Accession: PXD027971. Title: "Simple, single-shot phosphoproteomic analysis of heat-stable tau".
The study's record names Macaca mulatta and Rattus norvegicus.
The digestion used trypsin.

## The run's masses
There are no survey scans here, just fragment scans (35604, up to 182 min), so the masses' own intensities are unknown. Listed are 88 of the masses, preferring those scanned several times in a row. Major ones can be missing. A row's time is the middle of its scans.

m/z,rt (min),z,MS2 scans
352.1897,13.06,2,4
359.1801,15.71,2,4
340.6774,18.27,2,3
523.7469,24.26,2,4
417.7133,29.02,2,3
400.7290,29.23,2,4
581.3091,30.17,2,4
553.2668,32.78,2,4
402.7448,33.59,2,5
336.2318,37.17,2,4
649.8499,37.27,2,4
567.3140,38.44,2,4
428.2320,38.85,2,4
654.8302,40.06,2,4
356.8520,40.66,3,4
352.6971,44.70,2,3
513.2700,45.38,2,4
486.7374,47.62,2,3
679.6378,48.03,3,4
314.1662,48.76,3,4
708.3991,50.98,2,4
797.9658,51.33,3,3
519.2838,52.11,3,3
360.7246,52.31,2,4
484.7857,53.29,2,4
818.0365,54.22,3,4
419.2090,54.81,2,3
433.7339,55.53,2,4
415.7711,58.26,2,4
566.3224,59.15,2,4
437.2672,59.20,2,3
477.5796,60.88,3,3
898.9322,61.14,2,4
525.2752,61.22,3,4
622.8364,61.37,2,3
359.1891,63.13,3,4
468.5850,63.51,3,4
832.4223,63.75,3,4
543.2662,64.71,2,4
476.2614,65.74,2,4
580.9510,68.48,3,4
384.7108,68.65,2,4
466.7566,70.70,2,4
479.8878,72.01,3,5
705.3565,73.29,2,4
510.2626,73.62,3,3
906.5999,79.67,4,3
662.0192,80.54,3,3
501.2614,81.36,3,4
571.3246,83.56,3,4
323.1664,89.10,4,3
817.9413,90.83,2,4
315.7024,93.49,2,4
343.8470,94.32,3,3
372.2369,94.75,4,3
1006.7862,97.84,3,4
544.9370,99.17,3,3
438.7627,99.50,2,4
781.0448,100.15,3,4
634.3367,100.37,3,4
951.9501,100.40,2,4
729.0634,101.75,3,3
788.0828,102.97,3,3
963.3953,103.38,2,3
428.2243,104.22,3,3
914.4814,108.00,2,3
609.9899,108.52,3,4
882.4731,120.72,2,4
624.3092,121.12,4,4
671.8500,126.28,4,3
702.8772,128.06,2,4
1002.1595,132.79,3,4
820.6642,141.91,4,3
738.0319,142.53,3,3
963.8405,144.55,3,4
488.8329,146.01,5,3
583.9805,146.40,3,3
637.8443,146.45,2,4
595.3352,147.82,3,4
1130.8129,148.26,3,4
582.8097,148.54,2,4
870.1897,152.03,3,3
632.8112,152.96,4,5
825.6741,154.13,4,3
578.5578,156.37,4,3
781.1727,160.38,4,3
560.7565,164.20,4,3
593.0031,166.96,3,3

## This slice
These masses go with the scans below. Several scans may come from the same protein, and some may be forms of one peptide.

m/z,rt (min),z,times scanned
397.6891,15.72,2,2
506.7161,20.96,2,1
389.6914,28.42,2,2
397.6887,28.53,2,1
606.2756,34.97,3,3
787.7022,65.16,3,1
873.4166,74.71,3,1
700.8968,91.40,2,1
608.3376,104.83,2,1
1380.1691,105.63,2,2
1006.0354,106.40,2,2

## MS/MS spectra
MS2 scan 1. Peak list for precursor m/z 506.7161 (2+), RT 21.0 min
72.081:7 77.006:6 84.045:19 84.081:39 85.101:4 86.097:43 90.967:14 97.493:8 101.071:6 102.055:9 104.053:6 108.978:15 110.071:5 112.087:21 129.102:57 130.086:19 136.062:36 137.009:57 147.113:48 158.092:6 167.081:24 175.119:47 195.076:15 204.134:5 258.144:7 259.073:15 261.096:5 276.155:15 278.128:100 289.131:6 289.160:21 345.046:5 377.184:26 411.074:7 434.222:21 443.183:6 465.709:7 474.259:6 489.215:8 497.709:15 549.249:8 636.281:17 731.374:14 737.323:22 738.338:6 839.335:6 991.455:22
Candidate: QM(+15.99)TSDSAEK (0.99)
Protein: Brain enriched myelin associated protein 1 (EGK_02280, G7N4H9)
Fragment assignments: 84.045 is immonium E-H2O, 84.081 is immonium K-NH3, 101.071 is a1, 102.055 is immonium E, 104.053 is immonium M, 129.102 is y1-H2O, 130.086 is y1-NH3, 147.113 is y1, 258.144 is y2-H2O, 259.073 is b2-NH3, 276.155 is y2, 434.222 is y4, 497.709 is precursor-H2O 2+, 549.249 is y5, 636.281 is y6, 737.323 is y7

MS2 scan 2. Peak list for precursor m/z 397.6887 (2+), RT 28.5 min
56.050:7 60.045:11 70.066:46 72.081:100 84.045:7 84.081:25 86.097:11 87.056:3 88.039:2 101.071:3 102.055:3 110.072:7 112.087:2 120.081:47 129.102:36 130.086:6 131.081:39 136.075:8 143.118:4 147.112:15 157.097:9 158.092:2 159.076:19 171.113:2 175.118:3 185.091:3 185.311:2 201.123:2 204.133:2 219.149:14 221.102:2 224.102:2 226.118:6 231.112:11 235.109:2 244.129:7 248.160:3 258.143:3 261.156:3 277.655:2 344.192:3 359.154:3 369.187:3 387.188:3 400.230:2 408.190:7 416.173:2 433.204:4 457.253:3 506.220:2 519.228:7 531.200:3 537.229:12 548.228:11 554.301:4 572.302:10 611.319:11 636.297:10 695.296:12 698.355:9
Candidate: SAVEM(+15.99)NK (0.99)
Protein: Brain enriched myelin associated protein 1 (EGK_02280, G7N4H9)
Fragment assignments: 60.045 is a1, 72.081 is immonium V, 84.045 is immonium E-H2O, 84.081 is immonium K-NH3, 87.056 is immonium N, 102.055 is immonium E, 129.102 is y1-H2O, 130.086 is y1-NH3, 131.081 is a2, 143.118 is int. AV-CO, 147.112 is y1, 159.076 is b2, 171.113 is int. AV, 244.129 is y2-NH3, 258.143 is b3, 261.156 is y2, 344.192 is y3-CH4SO, 387.188 is b4, 408.190 is y3, 519.228 is y4-H2O, 537.229 is y4, 572.302 is y5-CH4SO, 636.297 is y5

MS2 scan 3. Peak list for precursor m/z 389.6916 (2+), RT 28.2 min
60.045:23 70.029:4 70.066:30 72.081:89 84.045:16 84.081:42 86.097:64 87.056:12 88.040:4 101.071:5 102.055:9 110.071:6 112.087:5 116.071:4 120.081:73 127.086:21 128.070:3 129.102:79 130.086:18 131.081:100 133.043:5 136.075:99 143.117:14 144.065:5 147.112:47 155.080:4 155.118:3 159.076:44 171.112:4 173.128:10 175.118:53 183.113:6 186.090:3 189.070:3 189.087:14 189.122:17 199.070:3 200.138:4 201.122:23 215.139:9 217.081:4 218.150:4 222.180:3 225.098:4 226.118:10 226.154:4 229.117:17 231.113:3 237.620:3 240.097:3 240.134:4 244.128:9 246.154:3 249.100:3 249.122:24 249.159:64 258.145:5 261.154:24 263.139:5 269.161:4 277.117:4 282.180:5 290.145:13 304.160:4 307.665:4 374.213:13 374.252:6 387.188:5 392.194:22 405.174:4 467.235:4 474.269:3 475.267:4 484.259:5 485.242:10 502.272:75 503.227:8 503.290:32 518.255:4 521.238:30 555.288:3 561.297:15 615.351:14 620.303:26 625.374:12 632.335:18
Relative to scan 2, the neutral mass is about 15.99 Da lighter. The peaks in common include that scan's b2, b3, b4, y1 and y2. Shifted by that mass: scan 2's y3 to 392.194, y4 to 521.238, y5 to 620.303.
Candidate: SAVEMNK (0.99)
Protein: Brain enriched myelin associated protein 1 (EGK_02280, G7N4H9)
Fragment assignments: 60.045 is a1, 72.081 is immonium V, 84.045 is immonium E-H2O, 84.081 is immonium K-NH3, 87.056 is immonium N, 102.055 is immonium E, 129.102 is y1-H2O, 130.086 is y1-NH3, 131.081 is a2, 147.112 is y1, 159.076 is b2, 240.134 is b3-H2O, 244.128 is y2-NH3, 258.145 is b3, 261.154 is y2, 387.188 is b4, 392.194 is y3, 503.227 is y4-H2O, 521.238 is y4, 620.303 is y5

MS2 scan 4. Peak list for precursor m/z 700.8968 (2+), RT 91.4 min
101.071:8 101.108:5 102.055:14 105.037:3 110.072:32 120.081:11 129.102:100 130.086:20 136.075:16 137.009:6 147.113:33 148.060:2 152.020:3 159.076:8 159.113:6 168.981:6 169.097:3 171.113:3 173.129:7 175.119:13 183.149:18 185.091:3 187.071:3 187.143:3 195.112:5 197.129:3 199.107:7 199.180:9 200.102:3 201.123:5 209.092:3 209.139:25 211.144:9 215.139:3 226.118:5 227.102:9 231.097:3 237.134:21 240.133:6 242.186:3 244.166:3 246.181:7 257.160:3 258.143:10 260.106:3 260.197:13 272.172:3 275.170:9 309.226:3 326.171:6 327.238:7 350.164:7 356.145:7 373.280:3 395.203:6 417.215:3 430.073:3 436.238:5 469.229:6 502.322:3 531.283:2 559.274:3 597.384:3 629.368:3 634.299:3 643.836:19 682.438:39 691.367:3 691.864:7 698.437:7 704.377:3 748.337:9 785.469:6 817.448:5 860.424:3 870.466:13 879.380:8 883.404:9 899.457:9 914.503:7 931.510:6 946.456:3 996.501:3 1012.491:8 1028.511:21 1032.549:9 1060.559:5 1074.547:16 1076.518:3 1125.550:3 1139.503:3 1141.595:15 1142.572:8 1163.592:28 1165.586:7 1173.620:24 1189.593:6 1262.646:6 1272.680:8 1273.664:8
Candidate: KVVC(+57.02)ESPVEIIK (0.99)
Protein: Brain enriched myelin associated protein 1 (EGK_02280, G7N4H9)
Fragment assignments: 101.108 is a1, 102.055 is immonium E, 129.102 is y1-H2O, 130.086 is y1-NH3, 147.113 is y1, 211.144 is b2-NH3, 242.186 is y2-H2O, 260.197 is y2, 309.226 is b3-H2O, 326.171 is int. PVE, 327.238 is b3, 373.280 is y3, 502.322 is y4, 698.437 is y6, 785.469 is y7, 899.457 is b8, 914.503 is y8, 1028.511 is b9, 1074.547 is y9, 1141.595 is b10, 1173.620 is y10, 1272.680 is y11

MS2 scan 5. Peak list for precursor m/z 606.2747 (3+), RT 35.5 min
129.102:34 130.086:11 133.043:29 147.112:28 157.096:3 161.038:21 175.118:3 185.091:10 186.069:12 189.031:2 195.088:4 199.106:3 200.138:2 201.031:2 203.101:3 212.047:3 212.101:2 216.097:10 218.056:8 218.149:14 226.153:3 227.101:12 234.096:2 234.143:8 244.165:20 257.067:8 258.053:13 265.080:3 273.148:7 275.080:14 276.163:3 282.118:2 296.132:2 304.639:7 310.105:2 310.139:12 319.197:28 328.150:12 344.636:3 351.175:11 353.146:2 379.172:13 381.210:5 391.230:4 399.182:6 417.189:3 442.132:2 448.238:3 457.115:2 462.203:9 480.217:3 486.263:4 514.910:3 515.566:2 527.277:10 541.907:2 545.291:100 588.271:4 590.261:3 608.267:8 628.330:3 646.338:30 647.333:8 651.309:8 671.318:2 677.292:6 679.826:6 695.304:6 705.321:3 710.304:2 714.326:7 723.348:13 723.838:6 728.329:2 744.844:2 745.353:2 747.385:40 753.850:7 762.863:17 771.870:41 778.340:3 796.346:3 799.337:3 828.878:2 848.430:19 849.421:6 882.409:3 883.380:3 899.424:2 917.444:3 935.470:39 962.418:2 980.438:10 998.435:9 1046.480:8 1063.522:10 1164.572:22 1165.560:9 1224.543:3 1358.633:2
Candidate: C(+57.02)NPSGHTQSTTTPETAK (0.99)
Protein: Brain enriched myelin associated protein 1 (EGK_02280, G7N4H9)
Fragment assignments: 129.102 is y1-H2O, 130.086 is y1-NH3, 133.043 is a1, 147.112 is y1, 157.096 is int. PS-CO, 185.091 is int. PS, 195.088 is int. GH, 199.106 is int. TP, 200.138 is y2-H2O, 203.101 is int. TT, 212.101 is int. NP, 216.097 is int. QS, 218.149 is y2, 227.101 is int. PE, 257.067 is b2-H2O, 258.053 is b2-NH3, 273.148 is y5 2+, 275.080 is b2, 282.118 is int. SGH, 296.132 is int. GHT, 310.139 is int. TPE-H2O, 319.197 is y3, 328.150 is int. TPE, 379.172 is int. PSGH, 442.132 is b4-NH3, 448.238 is y4, 480.217 is int. PSGHT, 527.277 is y5-H2O, 545.291 is y5, 628.330 is y6-H2O, 646.338 is y6, 651.309 is y12 2+, 671.318 is y13-NH3 2+, 679.826 is y13 2+, 723.348 is y14 2+, 747.385 is y7, 762.863 is y15-H2O 2+, 771.870 is y15 2+, 828.878 is y16 2+, 848.430 is y8, 917.444 is y9-H2O, 935.470 is y9, 1046.480 is y10-NH3, 1063.522 is y10, 1164.572 is y11, 1358.633 is y13

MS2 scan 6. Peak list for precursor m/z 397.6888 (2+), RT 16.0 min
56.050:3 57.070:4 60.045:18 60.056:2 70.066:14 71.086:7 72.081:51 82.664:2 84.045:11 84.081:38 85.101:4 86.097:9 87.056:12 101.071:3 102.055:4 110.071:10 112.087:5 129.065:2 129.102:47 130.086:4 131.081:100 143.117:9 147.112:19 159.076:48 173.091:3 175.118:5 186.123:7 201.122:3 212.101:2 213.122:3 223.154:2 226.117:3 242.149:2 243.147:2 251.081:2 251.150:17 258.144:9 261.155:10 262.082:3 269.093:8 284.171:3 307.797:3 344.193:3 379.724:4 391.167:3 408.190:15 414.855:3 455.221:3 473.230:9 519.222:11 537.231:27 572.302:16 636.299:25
The same precursor as scan 2, but 13 min earlier. The peaks in common include scan 2's b2, b3, y1, y2, y3, y4 and y5.
Candidate: SAVEM(+15.99)NK (0.99)
Protein: Brain enriched myelin associated protein 1 (EGK_02280, G7N4H9)
Fragment assignments: 60.045 is a1, 72.081 is immonium V, 84.045 is immonium E-H2O, 84.081 is immonium K-NH3, 87.056 is immonium N, 102.055 is immonium E, 129.102 is y1-H2O, 130.086 is y1-NH3, 131.081 is a2, 147.112 is y1, 159.076 is b2, 243.147 is y2-H2O, 258.144 is b3, 261.155 is y2, 262.082 is int. M(+15.99)N, 344.193 is y3-CH4SO, 391.167 is y3-NH3, 408.190 is y3, 473.230 is y4-CH4SO, 519.222 is y4-H2O, 537.231 is y4, 572.302 is y5-CH4SO, 636.299 is y5

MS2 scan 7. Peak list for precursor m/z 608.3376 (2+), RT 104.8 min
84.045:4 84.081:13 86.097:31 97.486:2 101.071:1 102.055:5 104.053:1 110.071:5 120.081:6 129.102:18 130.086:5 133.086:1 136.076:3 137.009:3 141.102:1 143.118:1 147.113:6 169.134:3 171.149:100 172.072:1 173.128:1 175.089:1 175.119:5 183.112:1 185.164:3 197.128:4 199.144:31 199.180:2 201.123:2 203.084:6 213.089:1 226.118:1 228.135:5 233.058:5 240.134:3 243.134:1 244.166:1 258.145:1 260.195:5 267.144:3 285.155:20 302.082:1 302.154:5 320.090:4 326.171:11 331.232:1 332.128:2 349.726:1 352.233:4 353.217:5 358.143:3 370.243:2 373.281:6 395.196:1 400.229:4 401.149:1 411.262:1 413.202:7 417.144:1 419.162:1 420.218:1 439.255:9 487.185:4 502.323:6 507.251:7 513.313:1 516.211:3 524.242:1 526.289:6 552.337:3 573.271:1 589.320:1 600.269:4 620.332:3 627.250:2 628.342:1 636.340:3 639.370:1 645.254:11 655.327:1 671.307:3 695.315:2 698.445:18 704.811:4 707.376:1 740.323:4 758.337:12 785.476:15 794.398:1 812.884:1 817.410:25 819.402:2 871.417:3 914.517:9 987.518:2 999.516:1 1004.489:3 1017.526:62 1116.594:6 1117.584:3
Relative to scan 4, this peptide measures about 185.12 Da lighter. The peaks in common include scan 4's y1, y2, y3, y4, y6, y7 and y8.
Candidate: VVCESPVEIIK (0.99)
Protein: Brain enriched myelin associated protein 1 (EGK_02280, G7N4H9)
Fragment assignments: 84.045 is immonium E-H2O, 84.081 is immonium K-NH3, 86.097 is immonium L/I, 102.055 is immonium E, 129.102 is y1-H2O, 130.086 is y1-NH3, 147.113 is y1, 169.134 is int. PV-CO, 171.149 is a2, 175.089 is int. VC-CO, 197.128 is int. PV, 199.144 is b2, 203.084 is int. VC, 233.058 is int. CE, 243.134 is int. EI, 260.195 is y2, 302.082 is int. CES-H2O, 302.154 is b3, 320.090 is int. CES, 326.171 is int. PVE, 332.128 is int. VCE, 349.726 is y6 2+, 373.281 is y3, 413.202 is int. ESPV, 417.144 is int. CESP, 419.162 is int. VCES, 439.255 is int. PVEI, 502.323 is y4, 552.337 is int. PVEII, 698.445 is y6, 785.476 is y7, 914.517 is y8, 999.516 is y9-H2O, 1017.526 is y9, 1116.594 is y10

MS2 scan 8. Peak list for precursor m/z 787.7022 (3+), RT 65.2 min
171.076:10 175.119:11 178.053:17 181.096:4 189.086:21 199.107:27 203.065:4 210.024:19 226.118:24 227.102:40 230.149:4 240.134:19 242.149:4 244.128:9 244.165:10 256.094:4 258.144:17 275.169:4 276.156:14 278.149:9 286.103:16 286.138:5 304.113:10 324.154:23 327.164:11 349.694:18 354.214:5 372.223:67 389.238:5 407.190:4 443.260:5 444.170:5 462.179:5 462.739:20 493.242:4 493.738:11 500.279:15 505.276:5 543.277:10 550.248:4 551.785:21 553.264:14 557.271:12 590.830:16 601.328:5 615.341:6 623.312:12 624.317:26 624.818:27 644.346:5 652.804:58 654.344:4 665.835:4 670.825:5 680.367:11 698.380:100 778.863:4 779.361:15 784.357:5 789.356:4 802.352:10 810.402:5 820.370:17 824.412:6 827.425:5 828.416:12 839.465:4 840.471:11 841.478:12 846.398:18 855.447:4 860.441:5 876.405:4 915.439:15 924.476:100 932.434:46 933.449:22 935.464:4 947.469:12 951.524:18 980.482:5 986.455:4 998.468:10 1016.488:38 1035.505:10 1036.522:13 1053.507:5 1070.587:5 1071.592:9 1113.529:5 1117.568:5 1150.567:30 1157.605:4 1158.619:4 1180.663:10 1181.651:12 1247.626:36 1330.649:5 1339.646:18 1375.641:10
Candidate: TSDSAEKTIT(+79.97)PPEPEPTGAPQK (0.99)
Protein: Brain enriched myelin associated protein 1 (EGK_02280, G7N4H9)
Fragment assignments: 171.076 is b2-H2O, 181.096 is int. PT-H2O, 189.086 is b2, 199.107 is int. PT, 203.065 is int. SD, 226.118 is int. PQ, 227.102 is int. PE, 230.149 is int. KT, 258.144 is y2-NH3, 275.169 is y2, 286.103 is b3-H2O, 304.113 is b3, 324.154 is int. PPE, 327.164 is int. PTGA, 349.694 is y7 2+, 354.214 is y3-H2O, 372.223 is y3, 443.260 is y4, 444.170 is b5-H2O, 462.179 is b5, 462.739 is y9 2+, 500.279 is y5, 550.248 is int. PPEPE, 557.271 is b11-H3PO4 2+, 601.328 is y6, 624.317 is y12 2+, 624.818 is y12 2+ M+1, 665.835 is y13-H3PO4 2+, 680.367 is y7-H2O, 698.380 is y7, 802.352 is b8-H2O, 810.402 is y8-NH3, 820.370 is b8, 827.425 is y8, 915.439 is b9-H2O, 924.476 is y9, 933.449 is b9, 1016.488 is b10-H3PO4, 1035.505 is y10-H2O, 1053.507 is y10, 1113.529 is b11-H3PO4, 1150.567 is y11, 1247.626 is y12, 1330.649 is y13-H3PO4, 1339.646 is b13-H3PO4

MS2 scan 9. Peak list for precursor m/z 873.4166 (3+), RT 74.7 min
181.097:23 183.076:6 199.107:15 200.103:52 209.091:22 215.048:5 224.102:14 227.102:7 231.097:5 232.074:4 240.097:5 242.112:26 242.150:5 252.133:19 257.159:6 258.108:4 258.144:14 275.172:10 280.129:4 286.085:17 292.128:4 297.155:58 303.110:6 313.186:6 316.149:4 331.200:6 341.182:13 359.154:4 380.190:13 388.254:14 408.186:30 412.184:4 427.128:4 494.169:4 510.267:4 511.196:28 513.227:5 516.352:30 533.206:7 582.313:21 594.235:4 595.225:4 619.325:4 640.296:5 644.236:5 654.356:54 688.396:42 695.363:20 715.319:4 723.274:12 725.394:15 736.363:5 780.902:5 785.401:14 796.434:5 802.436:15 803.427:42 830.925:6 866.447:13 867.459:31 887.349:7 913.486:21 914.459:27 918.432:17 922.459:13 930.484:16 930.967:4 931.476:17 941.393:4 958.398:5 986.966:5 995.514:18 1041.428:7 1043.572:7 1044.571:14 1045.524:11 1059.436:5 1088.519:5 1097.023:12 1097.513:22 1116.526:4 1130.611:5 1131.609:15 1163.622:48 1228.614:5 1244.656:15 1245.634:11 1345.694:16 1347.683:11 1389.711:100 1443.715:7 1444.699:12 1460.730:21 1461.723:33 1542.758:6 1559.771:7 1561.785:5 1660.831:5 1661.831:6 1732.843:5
Candidate: EPAQCTEQATVDTNSLQNGDKLQK (0.99)
Protein: Brain enriched myelin associated protein 1 (EGK_02280, G7N4H9)
Fragment assignments: 199.107 is a2, 209.091 is b2-H2O, 227.102 is b2, 257.159 is y2-H2O, 258.144 is y2-NH3, 275.172 is y2, 280.129 is b3-H2O, 297.155 is int. PAQ, 303.110 is int. AQC, 316.149 is int. TVD, 359.154 is int. TEQ, 388.254 is y3, 408.186 is b4-H2O, 511.196 is b5-H2O, 516.352 is y4, 688.396 is y6, 785.401 is y7-NH3, 802.436 is y7, 830.925 is y15 2+, 866.447 is y16 2+, 887.349 is b8, 913.486 is y8-NH3, 930.484 is y8, 958.398 is b9, 1041.428 is b10-H2O, 1043.572 is y9, 1045.524 is y19 2+, 1059.436 is b10, 1088.519 is y20-NH3 2+, 1097.023 is y20 2+, 1130.611 is y10, 1244.656 is y11, 1345.694 is y12, 1443.715 is y13-NH3, 1460.730 is y13, 1461.723 is y13 M+1, 1542.758 is y14-NH3, 1559.771 is y14, 1660.831 is y15, 1661.831 is y15 M+1

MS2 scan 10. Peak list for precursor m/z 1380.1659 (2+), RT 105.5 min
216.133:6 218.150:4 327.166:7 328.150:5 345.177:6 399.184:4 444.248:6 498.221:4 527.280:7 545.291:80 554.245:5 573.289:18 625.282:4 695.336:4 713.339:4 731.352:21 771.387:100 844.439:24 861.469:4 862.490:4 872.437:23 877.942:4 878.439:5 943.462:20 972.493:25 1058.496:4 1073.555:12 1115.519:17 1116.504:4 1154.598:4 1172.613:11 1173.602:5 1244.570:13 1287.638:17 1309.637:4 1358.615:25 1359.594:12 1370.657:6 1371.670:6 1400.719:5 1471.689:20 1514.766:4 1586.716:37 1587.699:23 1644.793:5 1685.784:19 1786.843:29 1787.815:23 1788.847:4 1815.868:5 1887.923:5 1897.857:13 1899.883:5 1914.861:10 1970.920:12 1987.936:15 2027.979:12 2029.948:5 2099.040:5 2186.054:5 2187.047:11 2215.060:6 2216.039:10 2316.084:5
Candidate: SKEVESALQTVDLNEGDATPEPTEAK at M+1 (0.99)
Protein: Brain enriched myelin associated protein 1 (EGK_02280, G7N4H9)
Fragment assignments: 216.133 is b2, 218.150 is y2, 327.166 is b3-H2O, 328.150 is b3-NH3, 345.177 is b3, 399.184 is int. ATPE, 444.248 is b4, 527.280 is y5-H2O, 545.291 is y5, 554.245 is int. PEPTE, 573.289 is b5, 625.282 is int. PEPTEA, 713.339 is b7-H2O, 731.352 is b7, 771.387 is y7, 844.439 is b8, 872.437 is y8, 943.462 is y9, 972.493 is b9, 1058.496 is y10, 1073.555 is b10, 1115.519 is y11, 1154.598 is b11-H2O, 1172.613 is b11, 1244.570 is y12, 1287.638 is b12, 1358.615 is y13, 1370.657 is precursor-H2O 2+, 1400.719 is b13, 1471.689 is y14, 1514.766 is b14, 1586.716 is y15, 1685.784 is y16, 1786.843 is y17, 1815.868 is b17, 1897.857 is y18-NH3, 1914.861 is y18, 1970.920 is b19-NH3, 1987.936 is b19, 2027.979 is y19, 2099.040 is y20, 2186.054 is y21, 2187.047 is y21 M+1

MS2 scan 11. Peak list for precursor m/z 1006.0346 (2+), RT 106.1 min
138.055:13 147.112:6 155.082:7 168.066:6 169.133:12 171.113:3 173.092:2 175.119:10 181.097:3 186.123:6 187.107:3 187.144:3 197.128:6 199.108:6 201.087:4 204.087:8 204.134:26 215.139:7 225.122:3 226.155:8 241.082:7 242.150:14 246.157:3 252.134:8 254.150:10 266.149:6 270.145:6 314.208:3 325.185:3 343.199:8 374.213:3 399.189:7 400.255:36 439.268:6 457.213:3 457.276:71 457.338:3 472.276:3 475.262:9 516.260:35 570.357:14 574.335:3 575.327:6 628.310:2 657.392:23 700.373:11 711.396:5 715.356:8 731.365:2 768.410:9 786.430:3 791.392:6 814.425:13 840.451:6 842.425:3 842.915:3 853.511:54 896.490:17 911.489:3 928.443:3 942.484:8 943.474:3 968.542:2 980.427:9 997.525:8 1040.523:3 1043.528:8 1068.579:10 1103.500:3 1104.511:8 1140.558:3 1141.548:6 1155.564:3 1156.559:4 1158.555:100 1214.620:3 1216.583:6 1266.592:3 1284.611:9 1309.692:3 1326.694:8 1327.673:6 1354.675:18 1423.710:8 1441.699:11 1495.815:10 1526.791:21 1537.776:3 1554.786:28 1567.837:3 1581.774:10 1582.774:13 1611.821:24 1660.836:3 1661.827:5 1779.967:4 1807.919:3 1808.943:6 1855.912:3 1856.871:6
Candidate: RMLDAQVQTDPVSIGPVGK (0.99)
Protein: Brain enriched myelin associated protein 1 (EGK_02280, G7N4H9)
Fragment assignments: 147.112 is y1, 155.082 is int. GP, 169.133 is int. PV-CO, 171.113 is int. IG, 186.123 is y2-H2O, 187.107 is y2-NH3, 197.128 is int. PV, 204.134 is y2, 254.150 is int. GPV, 399.189 is int. DPVS, 400.255 is y4, 457.276 is y5, 516.260 is b4, 570.357 is y6, 628.310 is b11 2+, 657.392 is y7, 715.356 is b6, 786.430 is a7, 814.425 is b7, 853.511 is y9, 942.484 is b8, 968.542 is y10, 997.525 is precursor-NH3 2+, 1043.528 is b9, 1140.558 is b10-H2O, 1158.555 is b10, 1354.675 is b12, 1423.710 is b13-H2O, 1441.699 is b13, 1495.815 is y15, 1526.791 is a14, 1537.776 is b14-NH3, 1554.786 is b14, 1611.821 is b15, 1807.919 is b17

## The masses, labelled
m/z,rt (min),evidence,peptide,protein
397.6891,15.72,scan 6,SAVEM(+15.99)NK,Brain enriched myelin associated protein 1 (G7N4H9)
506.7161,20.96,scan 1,QM(+15.99)TSDSAEK,Brain enriched myelin associated protein 1 (G7N4H9)
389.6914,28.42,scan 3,SAVEMNK,Brain enriched myelin associated protein 1 (G7N4H9)
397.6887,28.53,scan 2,SAVEM(+15.99)NK,Brain enriched myelin associated protein 1 (G7N4H9)
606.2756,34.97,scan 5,C(+57.02)NPSGHTQSTTTPETAK,Brain enriched myelin associated protein 1 (G7N4H9)
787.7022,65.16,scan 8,TSDSAEKTIT(+79.97)PPEPEPTGAPQK,Brain enriched myelin associated protein 1 (G7N4H9)
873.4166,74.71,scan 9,EPAQCTEQATVDTNSLQNGDKLQK,Brain enriched myelin associated protein 1 (G7N4H9)
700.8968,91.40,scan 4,KVVC(+57.02)ESPVEIIK,Brain enriched myelin associated protein 1 (G7N4H9)
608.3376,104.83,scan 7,VVCESPVEIIK,Brain enriched myelin associated protein 1 (G7N4H9)
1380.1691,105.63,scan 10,SKEVESALQTVDLNEGDATPEPTEAK at M+1,Brain enriched myelin associated protein 1 (G7N4H9)
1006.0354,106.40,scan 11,RMLDAQVQTDPVSIGPVGK,Brain enriched myelin associated protein 1 (G7N4H9)

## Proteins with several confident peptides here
- Scans 1, 2, 3, 4, 5, 6, 7, 8, 9, 10 and 11: 9 peptides of Brain enriched myelin associated protein 1 (EGK_02280, G7N4H9). These scans cover residues 388-404, 425-462, 480-503, 514-520, 530-553 and 573-591 of its 614 residues.